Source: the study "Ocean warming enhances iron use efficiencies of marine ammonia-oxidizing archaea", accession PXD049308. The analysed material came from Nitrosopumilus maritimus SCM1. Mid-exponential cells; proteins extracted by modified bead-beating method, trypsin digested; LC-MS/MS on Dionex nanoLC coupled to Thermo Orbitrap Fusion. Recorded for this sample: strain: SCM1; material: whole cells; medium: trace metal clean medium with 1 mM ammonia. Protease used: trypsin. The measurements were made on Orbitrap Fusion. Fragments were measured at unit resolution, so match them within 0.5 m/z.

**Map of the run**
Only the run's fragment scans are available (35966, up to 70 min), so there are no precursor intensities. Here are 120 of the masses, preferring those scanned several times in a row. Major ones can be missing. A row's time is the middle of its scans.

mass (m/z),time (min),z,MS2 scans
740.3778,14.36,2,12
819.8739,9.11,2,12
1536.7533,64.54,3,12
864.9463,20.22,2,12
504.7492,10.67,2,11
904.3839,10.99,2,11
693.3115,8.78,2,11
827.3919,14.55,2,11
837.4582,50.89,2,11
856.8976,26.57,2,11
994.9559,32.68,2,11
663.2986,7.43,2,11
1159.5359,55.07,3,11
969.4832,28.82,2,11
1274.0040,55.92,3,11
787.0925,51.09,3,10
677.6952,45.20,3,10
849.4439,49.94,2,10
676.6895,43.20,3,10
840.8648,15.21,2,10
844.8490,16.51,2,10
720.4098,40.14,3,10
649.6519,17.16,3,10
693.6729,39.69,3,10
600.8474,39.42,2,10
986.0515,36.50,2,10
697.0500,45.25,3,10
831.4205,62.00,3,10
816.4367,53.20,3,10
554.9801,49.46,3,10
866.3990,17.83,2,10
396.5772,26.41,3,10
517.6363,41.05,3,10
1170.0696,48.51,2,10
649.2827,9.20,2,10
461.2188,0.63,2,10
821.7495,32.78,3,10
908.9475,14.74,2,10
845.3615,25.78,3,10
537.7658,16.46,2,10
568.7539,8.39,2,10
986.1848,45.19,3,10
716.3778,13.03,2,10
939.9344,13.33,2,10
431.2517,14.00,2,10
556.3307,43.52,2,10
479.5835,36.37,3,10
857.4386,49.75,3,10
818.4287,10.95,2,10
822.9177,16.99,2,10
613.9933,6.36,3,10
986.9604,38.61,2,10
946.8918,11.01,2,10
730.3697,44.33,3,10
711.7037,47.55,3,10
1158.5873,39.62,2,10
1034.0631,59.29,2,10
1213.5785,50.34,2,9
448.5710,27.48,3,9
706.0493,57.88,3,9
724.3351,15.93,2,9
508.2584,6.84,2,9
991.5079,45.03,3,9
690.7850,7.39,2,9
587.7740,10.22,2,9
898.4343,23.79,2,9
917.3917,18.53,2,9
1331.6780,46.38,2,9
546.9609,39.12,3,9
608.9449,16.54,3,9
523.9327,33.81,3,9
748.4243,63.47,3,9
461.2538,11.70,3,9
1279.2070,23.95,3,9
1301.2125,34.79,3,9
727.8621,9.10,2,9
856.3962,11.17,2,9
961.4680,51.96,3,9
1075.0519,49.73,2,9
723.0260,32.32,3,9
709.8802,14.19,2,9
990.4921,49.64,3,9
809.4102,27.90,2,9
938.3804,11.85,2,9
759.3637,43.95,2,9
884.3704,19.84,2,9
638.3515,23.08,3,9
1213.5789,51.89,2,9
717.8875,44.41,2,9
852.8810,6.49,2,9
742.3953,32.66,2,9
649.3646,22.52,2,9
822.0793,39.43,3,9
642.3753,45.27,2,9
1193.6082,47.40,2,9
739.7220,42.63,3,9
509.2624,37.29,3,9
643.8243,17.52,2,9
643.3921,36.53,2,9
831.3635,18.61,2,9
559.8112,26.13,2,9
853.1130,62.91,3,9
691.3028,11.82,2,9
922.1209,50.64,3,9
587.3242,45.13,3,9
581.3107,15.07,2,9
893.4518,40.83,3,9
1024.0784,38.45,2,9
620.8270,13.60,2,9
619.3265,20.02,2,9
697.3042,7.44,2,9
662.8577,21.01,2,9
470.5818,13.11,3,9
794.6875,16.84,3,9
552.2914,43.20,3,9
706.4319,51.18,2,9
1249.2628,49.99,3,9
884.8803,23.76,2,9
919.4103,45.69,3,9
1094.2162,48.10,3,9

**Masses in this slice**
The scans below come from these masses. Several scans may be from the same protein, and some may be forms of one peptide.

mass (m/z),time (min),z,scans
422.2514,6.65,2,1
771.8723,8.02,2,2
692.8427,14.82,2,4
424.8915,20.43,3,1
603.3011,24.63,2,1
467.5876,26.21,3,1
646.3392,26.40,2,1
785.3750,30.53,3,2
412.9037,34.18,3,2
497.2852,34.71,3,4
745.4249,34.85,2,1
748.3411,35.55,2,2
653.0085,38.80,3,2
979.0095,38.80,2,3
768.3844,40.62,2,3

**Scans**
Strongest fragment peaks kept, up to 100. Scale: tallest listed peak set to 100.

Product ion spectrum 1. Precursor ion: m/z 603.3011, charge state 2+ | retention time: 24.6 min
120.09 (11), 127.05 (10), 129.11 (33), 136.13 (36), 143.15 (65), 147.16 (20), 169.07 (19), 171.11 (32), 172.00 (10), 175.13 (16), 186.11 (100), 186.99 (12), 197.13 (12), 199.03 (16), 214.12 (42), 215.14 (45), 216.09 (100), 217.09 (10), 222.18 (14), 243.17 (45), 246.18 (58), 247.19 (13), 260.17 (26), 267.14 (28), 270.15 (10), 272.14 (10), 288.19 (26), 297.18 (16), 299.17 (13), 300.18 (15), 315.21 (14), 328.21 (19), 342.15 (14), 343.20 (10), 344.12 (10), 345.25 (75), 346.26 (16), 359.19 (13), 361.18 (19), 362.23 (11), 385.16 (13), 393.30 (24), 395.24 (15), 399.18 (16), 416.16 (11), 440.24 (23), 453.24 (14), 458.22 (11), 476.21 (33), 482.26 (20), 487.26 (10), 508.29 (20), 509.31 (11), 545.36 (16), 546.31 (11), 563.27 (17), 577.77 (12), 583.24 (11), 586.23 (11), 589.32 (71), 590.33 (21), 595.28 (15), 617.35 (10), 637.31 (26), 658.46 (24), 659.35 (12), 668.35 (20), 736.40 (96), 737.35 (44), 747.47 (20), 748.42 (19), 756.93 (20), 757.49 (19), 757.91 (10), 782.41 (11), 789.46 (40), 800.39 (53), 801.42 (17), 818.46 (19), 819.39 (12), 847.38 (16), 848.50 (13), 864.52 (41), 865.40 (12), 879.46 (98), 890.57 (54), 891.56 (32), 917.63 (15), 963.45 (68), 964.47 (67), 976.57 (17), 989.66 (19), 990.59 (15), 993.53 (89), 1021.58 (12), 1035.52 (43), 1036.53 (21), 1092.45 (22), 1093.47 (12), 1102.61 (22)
Explained peaks: 120.09 = imm(F), 143.15 = a2, 171.11 = b2, 175.13 = y1, 246.18 = y2, 342.15 = b4, 361.18 = y3, 453.24 = b5-NH3, 458.22 = y4-H2O, 476.21 = y4, 589.32 = y5, 590.33 = y5 iso1, 617.35 = b6, 736.40 = y6, 737.35 = y6 iso1, 847.38 = y7-NH3, 864.52 = y7, 865.40 = y7 iso1, 1035.52 = y9, 1036.53 = y9 iso1
Putative IDs:
* GLGNQFLDDAR [99%]
From: GTP-binding protein HSR1-related (Nmar_1534, A9A4X6)

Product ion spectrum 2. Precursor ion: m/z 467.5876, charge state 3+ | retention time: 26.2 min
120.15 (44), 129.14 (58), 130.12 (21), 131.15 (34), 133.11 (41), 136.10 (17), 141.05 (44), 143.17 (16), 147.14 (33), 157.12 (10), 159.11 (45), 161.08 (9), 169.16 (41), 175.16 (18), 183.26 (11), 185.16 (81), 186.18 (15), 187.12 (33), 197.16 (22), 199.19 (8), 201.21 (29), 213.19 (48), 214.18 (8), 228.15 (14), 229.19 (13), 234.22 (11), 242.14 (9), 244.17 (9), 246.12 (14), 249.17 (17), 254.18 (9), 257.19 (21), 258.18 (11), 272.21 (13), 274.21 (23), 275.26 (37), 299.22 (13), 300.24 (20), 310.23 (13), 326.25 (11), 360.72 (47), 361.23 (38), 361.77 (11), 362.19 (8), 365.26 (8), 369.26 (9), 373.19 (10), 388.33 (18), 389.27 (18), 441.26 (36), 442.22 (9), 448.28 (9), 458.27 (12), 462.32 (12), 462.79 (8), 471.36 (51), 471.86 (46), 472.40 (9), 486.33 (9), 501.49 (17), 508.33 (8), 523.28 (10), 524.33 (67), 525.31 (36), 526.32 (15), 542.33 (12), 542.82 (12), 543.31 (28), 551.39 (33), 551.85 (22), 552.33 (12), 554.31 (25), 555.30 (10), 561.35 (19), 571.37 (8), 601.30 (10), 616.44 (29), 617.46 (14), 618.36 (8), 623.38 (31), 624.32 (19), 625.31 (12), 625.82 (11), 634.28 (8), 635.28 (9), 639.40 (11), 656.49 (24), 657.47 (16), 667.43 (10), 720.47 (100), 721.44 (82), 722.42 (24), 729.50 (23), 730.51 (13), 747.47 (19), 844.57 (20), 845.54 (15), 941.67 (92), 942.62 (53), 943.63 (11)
Explained peaks: 129.14 = y1-H2O, 147.14 = y1, 159.11 = a2, 187.12 = b2, 272.21 = a3, 275.26 = y2, 300.24 = b3, 365.26 = y6++, 388.33 = y3, 471.36 = y8++, 501.49 = y4, 551.39 = y9++, 616.44 = y5, 617.46 = y5 iso1, 729.50 = y6, 730.51 = y6 iso1, 844.57 = y7, 941.67 = y8, 942.62 = y8 iso1
Putative IDs:
* ADLC[Carbamidomethyl]PDLDIIKK [99%]
From: GTP-binding protein HSR1-related (Nmar_1534, A9A4X6)

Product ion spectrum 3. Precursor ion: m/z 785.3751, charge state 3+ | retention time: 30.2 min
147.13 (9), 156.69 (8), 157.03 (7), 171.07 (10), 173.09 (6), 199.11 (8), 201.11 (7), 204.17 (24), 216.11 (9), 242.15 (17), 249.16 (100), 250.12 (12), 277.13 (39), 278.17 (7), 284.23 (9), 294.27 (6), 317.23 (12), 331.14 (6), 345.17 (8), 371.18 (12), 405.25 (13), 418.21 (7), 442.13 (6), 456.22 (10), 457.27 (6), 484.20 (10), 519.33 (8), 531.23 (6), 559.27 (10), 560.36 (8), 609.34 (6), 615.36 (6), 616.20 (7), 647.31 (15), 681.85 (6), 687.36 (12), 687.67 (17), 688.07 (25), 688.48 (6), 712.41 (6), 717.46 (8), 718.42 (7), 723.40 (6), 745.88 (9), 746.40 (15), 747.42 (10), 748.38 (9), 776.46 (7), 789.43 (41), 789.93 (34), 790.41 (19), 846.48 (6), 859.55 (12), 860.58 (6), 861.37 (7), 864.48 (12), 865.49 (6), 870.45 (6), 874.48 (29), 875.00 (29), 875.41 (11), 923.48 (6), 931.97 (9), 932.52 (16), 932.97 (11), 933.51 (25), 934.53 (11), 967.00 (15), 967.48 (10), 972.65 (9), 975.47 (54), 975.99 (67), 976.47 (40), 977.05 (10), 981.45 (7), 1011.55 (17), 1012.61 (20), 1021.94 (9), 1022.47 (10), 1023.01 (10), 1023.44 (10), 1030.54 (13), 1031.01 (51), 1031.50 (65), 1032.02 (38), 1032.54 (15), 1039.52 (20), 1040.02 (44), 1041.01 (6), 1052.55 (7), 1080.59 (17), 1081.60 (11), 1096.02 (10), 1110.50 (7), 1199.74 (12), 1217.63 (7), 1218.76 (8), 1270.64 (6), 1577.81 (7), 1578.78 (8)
Explained peaks: 147.13 = y1, 204.17 = y2, 249.16 = a2, 277.13 = b2, 317.23 = y3, 405.25 = b3, 418.21 = y4, 519.33 = y5, 609.34 = y10++, 615.36 = y6-H2O, 647.31 = b6-NH3, 717.46 = y12++, 745.88 = y13++, 789.43 = y14++, 861.37 = b15++, 864.48 = b8, 865.49 = b8 iso1, 874.48 = y16++, 931.97 = y17++, 933.51 = y8, 934.53 = y8 iso1, 975.47 = y18++, 1022.47 = b10, 1030.54 = y19-H2O++, 1039.52 = y19++, 1080.59 = y9, 1081.60 = y9 iso1, 1217.63 = y10, 1577.81 = y14, 1578.78 = y14 iso1
Putative IDs:
* YLQSDGISGTDHFWNNTTLGK [99%]
From: dolichyl-phosphooligosaccharide-protein glycotransferase (Nmar_0075, A9A114)

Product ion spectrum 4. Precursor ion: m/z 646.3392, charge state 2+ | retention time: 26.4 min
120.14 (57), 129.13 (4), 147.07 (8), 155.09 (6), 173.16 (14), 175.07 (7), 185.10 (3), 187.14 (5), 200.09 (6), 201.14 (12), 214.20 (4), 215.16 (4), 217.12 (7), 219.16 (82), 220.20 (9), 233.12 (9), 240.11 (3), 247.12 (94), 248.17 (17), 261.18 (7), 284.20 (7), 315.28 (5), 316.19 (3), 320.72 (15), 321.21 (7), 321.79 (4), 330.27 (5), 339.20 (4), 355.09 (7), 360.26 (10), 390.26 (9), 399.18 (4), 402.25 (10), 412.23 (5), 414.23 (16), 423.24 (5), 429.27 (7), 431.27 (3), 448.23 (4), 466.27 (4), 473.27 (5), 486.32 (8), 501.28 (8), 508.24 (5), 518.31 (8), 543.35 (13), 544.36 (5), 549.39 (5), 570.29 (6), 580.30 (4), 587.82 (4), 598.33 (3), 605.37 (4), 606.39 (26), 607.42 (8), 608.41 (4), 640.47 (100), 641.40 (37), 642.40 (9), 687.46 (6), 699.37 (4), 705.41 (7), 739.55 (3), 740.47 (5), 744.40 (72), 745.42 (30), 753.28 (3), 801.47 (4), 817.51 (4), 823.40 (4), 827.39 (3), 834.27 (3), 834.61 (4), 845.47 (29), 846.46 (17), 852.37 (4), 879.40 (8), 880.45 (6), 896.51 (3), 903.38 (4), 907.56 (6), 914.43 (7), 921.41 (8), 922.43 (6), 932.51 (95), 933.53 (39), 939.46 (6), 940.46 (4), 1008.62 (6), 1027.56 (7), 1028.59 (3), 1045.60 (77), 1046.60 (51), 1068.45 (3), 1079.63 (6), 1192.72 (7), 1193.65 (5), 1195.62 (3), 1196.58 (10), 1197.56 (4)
Explained peaks: 120.14 = imm(F), 129.13 = y1-H2O, 147.07 = y1, 219.16 = a2, 247.12 = b2, 360.26 = b3, 390.26 = y3, 414.23 = y7-H2O++, 429.27 = b4-H2O, 501.28 = y4-NH3, 518.31 = y4, 744.40 = y6, 745.42 = y6 iso1, 827.39 = y7-H2O, 845.47 = y7, 846.46 = y7 iso1, 914.43 = y8-H2O, 932.51 = y8, 933.53 = y8 iso1, 1027.56 = y9-H2O, 1045.60 = y9, 1046.60 = y9 iso1, 1192.72 = y10, 1193.65 = y10 iso1
Putative IDs:
* VFLSTPEQGWK [99%]
From: dolichyl-phosphooligosaccharide-protein glycotransferase (Nmar_0075, A9A114)

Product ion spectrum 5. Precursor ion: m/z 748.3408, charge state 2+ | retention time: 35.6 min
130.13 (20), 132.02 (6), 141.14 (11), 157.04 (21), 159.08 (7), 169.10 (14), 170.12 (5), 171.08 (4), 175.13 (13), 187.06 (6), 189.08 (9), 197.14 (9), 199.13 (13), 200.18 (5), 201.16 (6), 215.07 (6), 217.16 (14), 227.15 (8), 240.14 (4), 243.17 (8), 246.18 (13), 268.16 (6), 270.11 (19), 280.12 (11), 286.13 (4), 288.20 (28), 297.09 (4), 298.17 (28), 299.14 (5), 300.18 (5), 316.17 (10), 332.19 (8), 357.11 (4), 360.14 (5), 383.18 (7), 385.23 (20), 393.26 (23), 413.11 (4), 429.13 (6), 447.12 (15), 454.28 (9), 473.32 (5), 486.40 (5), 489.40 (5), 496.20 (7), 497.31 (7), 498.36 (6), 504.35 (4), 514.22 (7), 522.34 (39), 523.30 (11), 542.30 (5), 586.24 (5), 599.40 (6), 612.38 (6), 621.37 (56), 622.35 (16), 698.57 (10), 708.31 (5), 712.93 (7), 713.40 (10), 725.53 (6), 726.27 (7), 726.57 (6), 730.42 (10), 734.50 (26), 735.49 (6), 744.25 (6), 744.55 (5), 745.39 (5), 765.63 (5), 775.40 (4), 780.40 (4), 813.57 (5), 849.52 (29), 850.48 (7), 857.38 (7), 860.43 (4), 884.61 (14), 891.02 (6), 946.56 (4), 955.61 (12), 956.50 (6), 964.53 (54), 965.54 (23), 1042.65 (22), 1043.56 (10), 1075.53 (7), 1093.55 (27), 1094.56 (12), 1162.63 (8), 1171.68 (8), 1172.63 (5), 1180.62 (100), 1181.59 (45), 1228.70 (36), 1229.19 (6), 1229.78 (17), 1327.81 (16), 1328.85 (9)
Explained peaks: 159.08 = imm(W), 175.13 = y1, 246.18 = y2, 288.20 = a2, 298.17 = b2-H2O, 316.17 = b2, 385.23 = b3-H2O, 393.26 = y3, 514.22 = b4-H2O, 522.34 = y4, 523.30 = y4 iso1, 621.37 = y5, 622.35 = y5 iso1, 734.50 = y6, 735.49 = y6 iso1, 744.25 = b6-H2O, 849.52 = y7, 850.48 = y7 iso1, 857.38 = b7-H2O, 964.53 = y8, 965.54 = y8 iso1, 1093.55 = y9, 1094.56 = y9 iso1, 1162.63 = y10-H2O, 1180.62 = y10, 1181.59 = y10 iso1
Putative IDs:
* EWSEDDIVEFAR [99%]
From: GTP-binding protein HSR1-related (Nmar_1534, A9A4X6)

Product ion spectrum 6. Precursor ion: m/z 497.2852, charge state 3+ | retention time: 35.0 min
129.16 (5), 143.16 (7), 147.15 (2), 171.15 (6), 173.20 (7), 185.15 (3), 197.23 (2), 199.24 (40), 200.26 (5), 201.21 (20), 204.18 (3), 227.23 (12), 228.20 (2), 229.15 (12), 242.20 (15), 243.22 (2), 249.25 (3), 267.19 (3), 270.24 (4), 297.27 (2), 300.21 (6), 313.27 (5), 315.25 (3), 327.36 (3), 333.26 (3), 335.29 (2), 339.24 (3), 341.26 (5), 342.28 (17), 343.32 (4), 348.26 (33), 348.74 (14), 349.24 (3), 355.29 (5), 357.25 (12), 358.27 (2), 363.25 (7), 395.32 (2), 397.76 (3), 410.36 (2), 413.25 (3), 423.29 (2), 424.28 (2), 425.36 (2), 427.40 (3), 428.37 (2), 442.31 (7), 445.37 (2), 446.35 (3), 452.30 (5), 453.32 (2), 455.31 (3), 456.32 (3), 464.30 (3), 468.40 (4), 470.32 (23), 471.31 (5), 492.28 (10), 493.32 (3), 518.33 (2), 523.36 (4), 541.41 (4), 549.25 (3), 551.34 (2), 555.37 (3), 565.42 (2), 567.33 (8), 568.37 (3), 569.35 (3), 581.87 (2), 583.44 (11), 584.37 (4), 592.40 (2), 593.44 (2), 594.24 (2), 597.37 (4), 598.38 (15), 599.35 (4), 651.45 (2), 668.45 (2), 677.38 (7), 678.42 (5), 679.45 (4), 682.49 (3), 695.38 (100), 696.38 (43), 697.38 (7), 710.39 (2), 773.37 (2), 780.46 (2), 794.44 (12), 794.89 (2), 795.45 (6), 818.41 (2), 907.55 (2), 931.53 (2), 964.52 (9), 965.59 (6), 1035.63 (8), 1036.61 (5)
Explained peaks: 129.16 = y1-H2O, 147.15 = y1, 199.24 = a2, 204.18 = y2, 227.23 = b2, 315.25 = y3-H2O, 333.26 = y3, 342.28 = b3, 348.26 = y7++, 452.30 = y4-H2O, 453.32 = y4-H2O iso1, 455.31 = b4, 470.32 = y4, 471.31 = y4 iso1, 518.33 = y11++, 523.36 = y5-H2O, 541.41 = y5, 565.42 = b6-H2O, 583.44 = b6, 584.37 = b6 iso1, 598.38 = y6, 599.35 = y6 iso1, 695.38 = y7, 696.38 = y7 iso1, 794.44 = y8, 907.55 = y9, 964.52 = y10, 965.59 = y10 iso1, 1035.63 = y11, 1036.61 = y11 iso1
Putative IDs:
* LIDIAGLVPGAHEGK [99%]
From: GTP-binding protein HSR1-related (Nmar_1534, A9A4X6)

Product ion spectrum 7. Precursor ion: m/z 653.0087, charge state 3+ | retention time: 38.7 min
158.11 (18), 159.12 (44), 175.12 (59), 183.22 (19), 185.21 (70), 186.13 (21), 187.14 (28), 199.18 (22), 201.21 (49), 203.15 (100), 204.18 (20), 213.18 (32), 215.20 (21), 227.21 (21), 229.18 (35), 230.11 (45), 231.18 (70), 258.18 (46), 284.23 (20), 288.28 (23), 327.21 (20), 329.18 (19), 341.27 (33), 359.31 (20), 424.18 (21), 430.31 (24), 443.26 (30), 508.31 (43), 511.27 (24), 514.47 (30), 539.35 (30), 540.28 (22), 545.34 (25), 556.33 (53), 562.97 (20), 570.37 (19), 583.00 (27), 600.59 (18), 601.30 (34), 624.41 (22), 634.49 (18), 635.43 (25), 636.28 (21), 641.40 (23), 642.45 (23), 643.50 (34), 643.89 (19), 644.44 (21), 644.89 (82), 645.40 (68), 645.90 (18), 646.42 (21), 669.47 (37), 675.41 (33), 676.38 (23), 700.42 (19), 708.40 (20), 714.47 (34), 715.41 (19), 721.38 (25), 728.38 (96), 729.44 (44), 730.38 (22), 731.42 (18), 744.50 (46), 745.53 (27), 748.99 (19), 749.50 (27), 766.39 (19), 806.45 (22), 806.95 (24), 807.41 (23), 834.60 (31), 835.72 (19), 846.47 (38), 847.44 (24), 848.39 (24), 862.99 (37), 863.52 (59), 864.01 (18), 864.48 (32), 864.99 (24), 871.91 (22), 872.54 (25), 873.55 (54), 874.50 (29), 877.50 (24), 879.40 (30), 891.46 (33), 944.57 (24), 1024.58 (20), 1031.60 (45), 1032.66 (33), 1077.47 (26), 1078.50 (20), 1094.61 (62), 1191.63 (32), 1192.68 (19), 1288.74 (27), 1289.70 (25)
Explained peaks: 158.11 = y1-NH3, 175.12 = y1, 201.21 = y3++, 288.28 = y2, 514.47 = y4, 556.33 = b5, 641.40 = a6, 643.50 = y5, 644.89 = y11++, 669.47 = b6, 744.50 = y6, 745.53 = y6 iso1, 766.39 = b7, 873.55 = y7, 874.50 = y7 iso1, 944.57 = y8, 1031.60 = y9, 1032.66 = y9 iso1, 1191.63 = y10, 1192.68 = y10 iso1, 1288.74 = y11, 1289.70 = y11 iso1
Putative IDs:
* INDNVIPC[Carbamidomethyl]SAETELLLR [99%]
From: GTP-binding protein HSR1-related (Nmar_1534, A9A4X6)

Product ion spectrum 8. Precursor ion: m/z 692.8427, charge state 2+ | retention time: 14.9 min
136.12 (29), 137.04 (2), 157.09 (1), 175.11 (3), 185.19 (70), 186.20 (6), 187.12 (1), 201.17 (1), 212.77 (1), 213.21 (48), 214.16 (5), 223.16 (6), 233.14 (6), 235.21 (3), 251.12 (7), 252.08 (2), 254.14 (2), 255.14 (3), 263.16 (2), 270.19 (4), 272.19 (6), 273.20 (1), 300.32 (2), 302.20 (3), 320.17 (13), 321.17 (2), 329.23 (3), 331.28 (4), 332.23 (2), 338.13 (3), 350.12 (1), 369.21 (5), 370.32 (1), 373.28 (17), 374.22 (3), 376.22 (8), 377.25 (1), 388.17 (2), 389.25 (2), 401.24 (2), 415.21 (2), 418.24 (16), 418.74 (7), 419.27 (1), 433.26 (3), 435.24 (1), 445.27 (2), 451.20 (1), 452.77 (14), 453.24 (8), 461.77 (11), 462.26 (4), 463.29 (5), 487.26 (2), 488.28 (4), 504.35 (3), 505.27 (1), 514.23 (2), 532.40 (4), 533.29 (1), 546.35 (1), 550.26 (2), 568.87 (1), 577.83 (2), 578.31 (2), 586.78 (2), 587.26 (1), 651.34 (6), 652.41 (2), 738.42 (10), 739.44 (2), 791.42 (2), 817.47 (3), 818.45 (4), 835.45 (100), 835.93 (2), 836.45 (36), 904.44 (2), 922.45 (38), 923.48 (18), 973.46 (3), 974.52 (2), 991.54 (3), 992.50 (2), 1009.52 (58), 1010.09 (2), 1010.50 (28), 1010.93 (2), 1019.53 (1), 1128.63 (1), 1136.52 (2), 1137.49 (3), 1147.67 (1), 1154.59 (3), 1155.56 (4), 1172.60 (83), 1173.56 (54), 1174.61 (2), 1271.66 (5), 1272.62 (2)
Explained peaks: 136.12 = imm(Y), 175.11 = y1, 185.19 = a2, 213.21 = b2, 255.14 = y2-NH3, 272.19 = y2, 373.28 = y3, 374.22 = y3 iso1, 376.22 = b3, 377.25 = b3 iso1, 418.24 = y7++, 445.27 = b4-H2O, 452.77 = y8-H2O++, 461.77 = y8++, 463.29 = b4, 488.28 = y4, 532.40 = b5-H2O, 533.29 = b5-H2O iso1, 586.78 = y10++, 651.34 = y5, 652.41 = y5 iso1, 738.42 = y6, 739.44 = y6 iso1, 817.47 = y7-H2O, 818.45 = y7-NH3, 835.45 = y7, 922.45 = y8, 923.48 = y8 iso1, 991.54 = y9-H2O, 1009.52 = y9, 1154.59 = y10-H2O, 1155.56 = y10-NH3, 1172.60 = y10, 1173.56 = y10 iso1, 1271.66 = y11, 1272.62 = y11 iso1
Putative IDs:
* LVYSSPSYDTPR [99%]
From: dolichyl-phosphooligosaccharide-protein glycotransferase (Nmar_0075, A9A114)

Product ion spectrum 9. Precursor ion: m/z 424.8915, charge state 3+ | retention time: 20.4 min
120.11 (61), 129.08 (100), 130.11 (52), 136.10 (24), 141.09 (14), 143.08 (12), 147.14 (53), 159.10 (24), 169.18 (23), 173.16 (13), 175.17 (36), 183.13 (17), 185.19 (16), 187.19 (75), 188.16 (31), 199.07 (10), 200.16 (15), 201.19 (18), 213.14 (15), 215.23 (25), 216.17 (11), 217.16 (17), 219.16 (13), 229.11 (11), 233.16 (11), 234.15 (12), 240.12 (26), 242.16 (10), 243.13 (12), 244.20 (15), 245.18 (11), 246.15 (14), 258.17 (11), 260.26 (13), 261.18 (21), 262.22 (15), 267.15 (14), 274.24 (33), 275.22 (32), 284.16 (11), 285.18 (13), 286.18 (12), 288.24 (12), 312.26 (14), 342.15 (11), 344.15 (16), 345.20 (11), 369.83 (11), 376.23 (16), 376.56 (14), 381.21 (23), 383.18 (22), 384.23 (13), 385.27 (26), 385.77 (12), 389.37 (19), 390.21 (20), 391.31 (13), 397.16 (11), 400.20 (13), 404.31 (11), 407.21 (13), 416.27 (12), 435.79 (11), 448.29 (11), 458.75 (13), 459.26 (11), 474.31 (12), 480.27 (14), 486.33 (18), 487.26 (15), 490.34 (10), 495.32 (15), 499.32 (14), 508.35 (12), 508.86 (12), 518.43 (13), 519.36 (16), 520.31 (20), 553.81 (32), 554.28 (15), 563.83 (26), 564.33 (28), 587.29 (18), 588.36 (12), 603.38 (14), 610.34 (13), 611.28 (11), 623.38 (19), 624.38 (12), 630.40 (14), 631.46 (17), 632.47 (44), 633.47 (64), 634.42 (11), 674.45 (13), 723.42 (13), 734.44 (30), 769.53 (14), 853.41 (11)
Relative to scan 2, the neutral mass is about 128.09 Da lighter. Shared peaks include that scan's y1. Shifted by that mass, divided by the ion's charge: scan 2's y3 to 260.26 (y2 here), y8++ to 407.21 (y7++ here).
Explained peaks: 129.08 = y1-H2O, 147.14 = y1, 159.10 = a2, 187.19 = b2 or y3++, 260.26 = y2, 407.21 = y7++, 563.83 = b10++
Putative IDs:
* ADLC[Carbamidomethyl]PDLDIIK [80%]
From: GTP-binding protein HSR1-related (Nmar_1534, A9A4X6), if the peptide is right

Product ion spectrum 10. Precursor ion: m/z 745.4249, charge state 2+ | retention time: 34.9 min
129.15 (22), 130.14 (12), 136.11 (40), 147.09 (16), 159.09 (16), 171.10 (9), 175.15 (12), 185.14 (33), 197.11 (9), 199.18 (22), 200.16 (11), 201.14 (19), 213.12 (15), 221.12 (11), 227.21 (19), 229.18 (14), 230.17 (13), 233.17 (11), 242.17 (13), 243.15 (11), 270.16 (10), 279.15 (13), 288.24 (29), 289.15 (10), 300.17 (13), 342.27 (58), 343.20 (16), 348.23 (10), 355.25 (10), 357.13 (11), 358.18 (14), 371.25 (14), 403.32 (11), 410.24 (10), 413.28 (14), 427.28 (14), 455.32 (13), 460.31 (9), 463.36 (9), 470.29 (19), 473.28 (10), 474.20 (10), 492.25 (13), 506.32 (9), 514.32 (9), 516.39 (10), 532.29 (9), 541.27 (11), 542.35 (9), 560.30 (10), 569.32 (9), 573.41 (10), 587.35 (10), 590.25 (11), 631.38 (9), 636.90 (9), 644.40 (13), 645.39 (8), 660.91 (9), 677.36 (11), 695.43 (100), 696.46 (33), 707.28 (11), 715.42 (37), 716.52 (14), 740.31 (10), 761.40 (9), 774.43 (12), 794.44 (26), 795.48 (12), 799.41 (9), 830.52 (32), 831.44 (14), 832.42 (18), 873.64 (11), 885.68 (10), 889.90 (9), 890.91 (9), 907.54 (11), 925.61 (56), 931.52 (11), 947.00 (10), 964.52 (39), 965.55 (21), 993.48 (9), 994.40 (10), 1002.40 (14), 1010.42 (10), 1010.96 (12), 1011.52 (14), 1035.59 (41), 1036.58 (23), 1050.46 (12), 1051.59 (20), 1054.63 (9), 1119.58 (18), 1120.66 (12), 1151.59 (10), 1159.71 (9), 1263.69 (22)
The same neutral mass as scan 6, at another charge and at about the same time. Shared peaks include that scan's y4, y5, y7, y7++, y8, y9, y10 and y11.
Explained peaks: 129.15 = y1-H2O, 147.09 = y1, 199.18 = a2, 227.21 = b2, 342.27 = b3, 348.23 = y7++, 427.28 = a4, 455.32 = b4, 470.29 = y4, 541.27 = y5, 677.36 = y7-H2O, 695.43 = y7, 794.44 = y8, 907.54 = y9, 964.52 = y10, 965.55 = y10 iso1, 1035.59 = y11, 1036.58 = y11 iso1, 1263.69 = y13
Putative IDs:
* LIDIAGLVPGAHEGK [99%]
From: GTP-binding protein HSR1-related (Nmar_1534, A9A4X6)

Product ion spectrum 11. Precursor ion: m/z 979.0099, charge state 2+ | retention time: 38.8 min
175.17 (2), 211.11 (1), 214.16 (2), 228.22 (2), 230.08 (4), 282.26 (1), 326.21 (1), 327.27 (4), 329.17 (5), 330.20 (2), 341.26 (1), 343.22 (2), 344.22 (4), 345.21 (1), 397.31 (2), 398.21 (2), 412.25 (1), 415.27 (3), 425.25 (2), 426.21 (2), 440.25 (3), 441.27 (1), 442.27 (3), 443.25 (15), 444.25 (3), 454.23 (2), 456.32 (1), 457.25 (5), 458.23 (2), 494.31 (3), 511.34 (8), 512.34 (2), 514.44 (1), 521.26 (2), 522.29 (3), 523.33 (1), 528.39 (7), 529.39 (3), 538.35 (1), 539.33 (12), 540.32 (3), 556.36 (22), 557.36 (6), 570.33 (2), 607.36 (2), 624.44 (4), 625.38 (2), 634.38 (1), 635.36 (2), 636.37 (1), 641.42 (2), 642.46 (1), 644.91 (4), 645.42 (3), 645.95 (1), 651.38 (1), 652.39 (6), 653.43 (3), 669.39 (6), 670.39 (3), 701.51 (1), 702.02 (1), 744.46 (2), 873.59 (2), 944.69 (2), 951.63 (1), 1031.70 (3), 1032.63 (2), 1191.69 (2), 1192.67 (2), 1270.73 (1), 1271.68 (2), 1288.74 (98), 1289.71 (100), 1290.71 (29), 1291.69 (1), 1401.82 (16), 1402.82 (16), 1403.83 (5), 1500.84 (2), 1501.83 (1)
The same neutral mass as scan 7, at another charge and at about the same time. The peaks in common include that scan's y1, y4, y7, y8, y9, y10, y11 and y11++.
Explained peaks: 175.17 = y1, 228.22 = b2, 343.22 = b3, 440.25 = b4-NH3, 441.27 = b4-NH3 iso1, 457.25 = b4, 458.23 = b4 iso1, 514.44 = y4, 528.39 = a5, 539.33 = b5-NH3, 540.32 = b5-NH3 iso1, 556.36 = b5, 557.36 = b5 iso1, 641.42 = a6, 644.91 = y11++, 652.39 = b6-NH3, 653.43 = b6-NH3 iso1, 669.39 = b6, 670.39 = b6 iso1, 873.59 = y7, 944.69 = y8, 1031.70 = y9, 1032.63 = y9 iso1, 1191.69 = y10, 1192.67 = y10 iso1, 1271.68 = y11-NH3, 1288.74 = y11, 1289.71 = y11 iso1, 1401.82 = y12, 1402.82 = y12 iso1
Putative IDs:
* INDNVIPC[Carbamidomethyl]SAETELLLR [99%]
From: GTP-binding protein HSR1-related (Nmar_1534, A9A4X6)

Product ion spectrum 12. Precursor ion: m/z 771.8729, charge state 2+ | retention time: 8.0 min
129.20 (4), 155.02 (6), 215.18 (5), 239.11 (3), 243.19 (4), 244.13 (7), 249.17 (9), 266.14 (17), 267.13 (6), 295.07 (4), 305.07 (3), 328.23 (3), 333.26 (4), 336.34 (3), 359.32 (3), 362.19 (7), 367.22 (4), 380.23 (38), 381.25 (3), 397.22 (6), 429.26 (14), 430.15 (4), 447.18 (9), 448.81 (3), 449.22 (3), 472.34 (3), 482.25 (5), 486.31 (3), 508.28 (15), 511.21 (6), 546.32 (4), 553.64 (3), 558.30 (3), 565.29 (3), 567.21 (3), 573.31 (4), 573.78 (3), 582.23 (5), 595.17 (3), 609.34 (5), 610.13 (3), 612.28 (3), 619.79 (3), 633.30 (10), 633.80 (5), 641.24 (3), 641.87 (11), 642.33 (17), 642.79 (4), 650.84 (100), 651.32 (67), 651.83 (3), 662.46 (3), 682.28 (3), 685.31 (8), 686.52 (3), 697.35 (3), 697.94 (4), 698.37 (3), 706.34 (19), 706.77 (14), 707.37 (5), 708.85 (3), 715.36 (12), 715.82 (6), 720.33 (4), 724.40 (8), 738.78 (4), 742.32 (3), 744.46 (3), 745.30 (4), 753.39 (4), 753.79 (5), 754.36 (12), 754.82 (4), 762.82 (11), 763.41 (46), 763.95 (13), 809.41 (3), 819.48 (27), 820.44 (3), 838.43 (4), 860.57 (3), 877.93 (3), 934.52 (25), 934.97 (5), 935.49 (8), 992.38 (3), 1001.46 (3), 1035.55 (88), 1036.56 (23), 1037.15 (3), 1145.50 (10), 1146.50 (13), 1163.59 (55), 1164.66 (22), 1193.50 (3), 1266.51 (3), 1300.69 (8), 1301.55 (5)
Explained peaks: 215.18 = a2, 243.19 = b2, 333.26 = y3, 362.19 = b3-H2O, 380.23 = b3, 381.25 = b3 iso1, 429.26 = y4-H2O, 447.18 = y4, 508.28 = b4, 546.32 = y5, 609.34 = b5, 641.87 = y11-H2O++, 650.84 = y11++, 685.31 = b12++, 706.34 = y6 or b6-H2O, 715.36 = y12++, 724.40 = b6, 762.82 = precursor-H2O++, 809.41 = a7, 819.48 = y7, 934.52 = y8, 1035.55 = y9, 1036.56 = y9 iso1, 1145.50 = y10-H2O, 1146.50 = y10-NH3, 1163.59 = y10, 1164.66 = y10 iso1, 1193.50 = b10-NH3, 1300.69 = y11, 1301.55 = y11 iso1
Putative IDs:
* IEHQTDLC[Carbamidomethyl]VNGTR [99%]
From: GTP-binding protein HSR1-related (Nmar_1534, A9A4X6)

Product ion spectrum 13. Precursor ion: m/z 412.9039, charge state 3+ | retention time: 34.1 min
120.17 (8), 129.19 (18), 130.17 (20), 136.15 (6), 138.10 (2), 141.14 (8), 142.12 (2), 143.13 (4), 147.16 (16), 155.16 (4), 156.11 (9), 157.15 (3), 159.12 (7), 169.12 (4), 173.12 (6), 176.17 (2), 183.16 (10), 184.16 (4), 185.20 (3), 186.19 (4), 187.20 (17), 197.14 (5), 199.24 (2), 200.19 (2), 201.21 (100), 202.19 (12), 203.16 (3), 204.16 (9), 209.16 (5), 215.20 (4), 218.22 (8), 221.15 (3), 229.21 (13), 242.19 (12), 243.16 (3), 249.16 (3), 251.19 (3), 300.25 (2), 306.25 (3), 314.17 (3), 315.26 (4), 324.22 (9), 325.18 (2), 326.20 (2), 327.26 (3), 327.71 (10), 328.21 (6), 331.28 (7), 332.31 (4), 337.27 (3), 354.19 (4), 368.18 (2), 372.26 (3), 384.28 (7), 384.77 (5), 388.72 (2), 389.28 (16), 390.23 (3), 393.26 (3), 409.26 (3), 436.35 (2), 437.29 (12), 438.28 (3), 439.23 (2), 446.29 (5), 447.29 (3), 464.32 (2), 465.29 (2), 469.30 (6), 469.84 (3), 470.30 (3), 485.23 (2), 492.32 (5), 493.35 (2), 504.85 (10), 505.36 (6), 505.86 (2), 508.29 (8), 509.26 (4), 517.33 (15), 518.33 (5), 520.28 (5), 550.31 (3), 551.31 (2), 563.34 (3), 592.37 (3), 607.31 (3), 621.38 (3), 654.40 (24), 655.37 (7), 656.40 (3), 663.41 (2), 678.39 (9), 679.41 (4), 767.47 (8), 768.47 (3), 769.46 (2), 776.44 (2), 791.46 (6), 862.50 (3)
Explained peaks: 129.19 = y1-H2O, 130.17 = y1-NH3, 147.16 = y1, 201.21 = a2, 218.22 = y2, 229.21 = b2, 300.25 = b3, 327.71 = y6++, 331.28 = y3, 446.29 = y4, 504.85 = y10++, 517.33 = y5, 518.33 = y5 iso1, 654.40 = y6, 655.37 = y6 iso1, 767.47 = y7, 768.47 = y7 iso1, 791.46 = b8
Putative IDs:
* DLAGLIHADIAK [99%]
From: GTP-binding protein HSR1-related (Nmar_1534, A9A4X6)

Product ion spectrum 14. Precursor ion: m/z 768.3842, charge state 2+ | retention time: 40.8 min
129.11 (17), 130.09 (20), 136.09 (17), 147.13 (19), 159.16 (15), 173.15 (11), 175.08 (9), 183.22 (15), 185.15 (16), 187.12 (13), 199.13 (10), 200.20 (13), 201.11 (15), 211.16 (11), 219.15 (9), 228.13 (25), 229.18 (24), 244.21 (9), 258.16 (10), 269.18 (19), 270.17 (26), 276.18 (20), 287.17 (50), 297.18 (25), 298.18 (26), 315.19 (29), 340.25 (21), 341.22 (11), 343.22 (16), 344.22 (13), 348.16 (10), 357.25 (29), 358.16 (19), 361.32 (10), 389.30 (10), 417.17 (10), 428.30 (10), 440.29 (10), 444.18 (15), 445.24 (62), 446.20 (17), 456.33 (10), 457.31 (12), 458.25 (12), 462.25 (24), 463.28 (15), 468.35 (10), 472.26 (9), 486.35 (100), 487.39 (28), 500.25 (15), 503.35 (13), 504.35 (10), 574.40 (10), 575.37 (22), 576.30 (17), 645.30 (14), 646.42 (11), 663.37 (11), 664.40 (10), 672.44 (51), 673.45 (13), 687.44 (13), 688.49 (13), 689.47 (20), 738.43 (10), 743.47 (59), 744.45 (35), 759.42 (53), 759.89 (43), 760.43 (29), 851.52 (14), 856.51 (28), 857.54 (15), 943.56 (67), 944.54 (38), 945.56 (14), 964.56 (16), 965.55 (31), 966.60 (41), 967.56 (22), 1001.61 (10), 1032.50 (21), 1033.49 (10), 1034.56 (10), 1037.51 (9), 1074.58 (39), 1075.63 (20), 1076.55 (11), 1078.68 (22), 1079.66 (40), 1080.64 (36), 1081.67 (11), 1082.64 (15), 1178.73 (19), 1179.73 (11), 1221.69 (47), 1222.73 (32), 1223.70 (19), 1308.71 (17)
Explained peaks: 129.11 = y1-H2O, 130.09 = y1-NH3, 147.13 = y1, 159.16 = imm(W), 258.16 = y2-H2O, 276.18 = y2, 287.17 = a2, 297.18 = b2-H2O, 298.18 = b2-NH3, 315.19 = b2, 389.30 = y3, 444.18 = b3-H2O, 445.24 = b3-NH3, 446.20 = b3-NH3 iso1, 462.25 = b3, 468.35 = y4-H2O, 472.26 = y9++, 486.35 = y4, 487.39 = y4 iso1, 575.37 = b4-H2O, 663.37 = b5-NH3, 672.44 = y6, 673.45 = y6 iso1, 743.47 = y7, 744.45 = y7 iso1, 759.42 = precursor-H2O++, 856.51 = y8, 857.54 = y8 iso1, 943.56 = y9, 944.54 = y9 iso1, 1032.50 = b9-H2O, 1074.58 = y10, 1075.63 = y10 iso1, 1221.69 = y11, 1222.73 = y11 iso1
Putative IDs:
* QWFMSIAGEPLEK [99%]
From: dolichyl-phosphooligosaccharide-protein glycotransferase (Nmar_0075, A9A114)

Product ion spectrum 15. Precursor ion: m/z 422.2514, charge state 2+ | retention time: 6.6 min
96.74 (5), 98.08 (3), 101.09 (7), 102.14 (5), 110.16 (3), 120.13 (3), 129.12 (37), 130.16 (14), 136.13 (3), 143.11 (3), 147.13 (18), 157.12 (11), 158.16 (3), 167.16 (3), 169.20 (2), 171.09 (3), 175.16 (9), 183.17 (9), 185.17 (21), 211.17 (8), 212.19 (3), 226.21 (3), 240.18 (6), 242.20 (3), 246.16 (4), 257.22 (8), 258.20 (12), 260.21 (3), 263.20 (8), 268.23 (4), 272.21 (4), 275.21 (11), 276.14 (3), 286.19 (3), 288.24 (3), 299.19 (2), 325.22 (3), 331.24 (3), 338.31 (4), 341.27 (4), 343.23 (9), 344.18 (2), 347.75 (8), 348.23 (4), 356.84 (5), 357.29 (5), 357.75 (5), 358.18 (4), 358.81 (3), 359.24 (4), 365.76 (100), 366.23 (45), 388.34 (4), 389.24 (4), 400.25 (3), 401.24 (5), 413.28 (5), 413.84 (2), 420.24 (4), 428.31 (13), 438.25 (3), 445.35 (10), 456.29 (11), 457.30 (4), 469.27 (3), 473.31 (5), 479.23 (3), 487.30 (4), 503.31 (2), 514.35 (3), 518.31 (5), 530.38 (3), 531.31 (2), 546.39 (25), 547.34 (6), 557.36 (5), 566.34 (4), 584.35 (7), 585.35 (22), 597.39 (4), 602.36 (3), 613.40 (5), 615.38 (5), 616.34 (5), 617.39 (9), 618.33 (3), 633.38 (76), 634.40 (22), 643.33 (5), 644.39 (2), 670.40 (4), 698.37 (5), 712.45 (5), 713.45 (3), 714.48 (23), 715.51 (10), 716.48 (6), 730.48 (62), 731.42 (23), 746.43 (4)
Explained peaks: 129.12 = y1-H2O, 147.13 = y1, 183.17 = a2, 211.17 = b2, 257.22 = y2-H2O, 258.20 = y2-NH3, 275.21 = y2, 365.76 = y7++, 388.34 = y3, 428.31 = y4-NH3 or a5, 438.25 = b5-H2O, 445.35 = y4, 456.29 = b5, 457.30 = b5 iso1, 546.39 = y5, 547.34 = y5 iso1, 615.38 = y6-H2O, 616.34 = y6-NH3, 633.38 = y6, 634.40 = y6 iso1, 712.45 = y7-H2O, 730.48 = y7, 731.42 = y7 iso1
Putative IDs:
* IPSTGIQK [99%]
From: GTP-binding protein HSR1-related (Nmar_1534, A9A4X6)

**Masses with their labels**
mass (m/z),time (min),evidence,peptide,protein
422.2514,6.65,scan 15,IPSTGIQK,GTP-binding protein HSR1-related (A9A4X6)
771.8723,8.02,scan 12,IEHQTDLC[Carbamidomethyl]VNGTR,GTP-binding protein HSR1-related (A9A4X6)
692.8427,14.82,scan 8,LVYSSPSYDTPR,dolichyl-phosphooligosaccharide-protein glycotransferase (A9A114)
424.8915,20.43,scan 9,ADLC[Carbamidomethyl]PDLDIIK (uncertain),"GTP-binding protein HSR1-related (A9A4X6), if the peptide is right"
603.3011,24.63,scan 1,GLGNQFLDDAR,GTP-binding protein HSR1-related (A9A4X6)
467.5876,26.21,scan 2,ADLC[Carbamidomethyl]PDLDIIKK,GTP-binding protein HSR1-related (A9A4X6)
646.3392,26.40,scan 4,VFLSTPEQGWK,dolichyl-phosphooligosaccharide-protein glycotransferase (A9A114)
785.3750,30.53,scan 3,YLQSDGISGTDHFWNNTTLGK,dolichyl-phosphooligosaccharide-protein glycotransferase (A9A114)
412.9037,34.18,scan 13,DLAGLIHADIAK,GTP-binding protein HSR1-related (A9A4X6)
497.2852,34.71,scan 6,LIDIAGLVPGAHEGK,GTP-binding protein HSR1-related (A9A4X6)
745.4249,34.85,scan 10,LIDIAGLVPGAHEGK,GTP-binding protein HSR1-related (A9A4X6)
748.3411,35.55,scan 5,EWSEDDIVEFAR,GTP-binding protein HSR1-related (A9A4X6)
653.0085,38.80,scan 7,INDNVIPC[Carbamidomethyl]SAETELLLR,GTP-binding protein HSR1-related (A9A4X6)
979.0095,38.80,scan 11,INDNVIPC[Carbamidomethyl]SAETELLLR,GTP-binding protein HSR1-related (A9A4X6)
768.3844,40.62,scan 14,QWFMSIAGEPLEK,dolichyl-phosphooligosaccharide-protein glycotransferase (A9A114)

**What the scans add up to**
- Scans 1, 2, 5, 6, 7, 10, 11, 12, 13 and 15: 8 peptides of GTP-binding protein HSR1-related (Nmar_1534, A9A4X6). These scans cover residues 58-70, 76-101, 201-212, 228-256, 299-306 and 352-363 of its 398 residues. Scan 9 may belong here too.
- Scans 3, 4, 8 and 14: 4 peptides of dolichyl-phosphooligosaccharide-protein glycotransferase (Nmar_0075, A9A114). These scans cover residues 551-561, 603-636 and 681-692 of its 712 residues.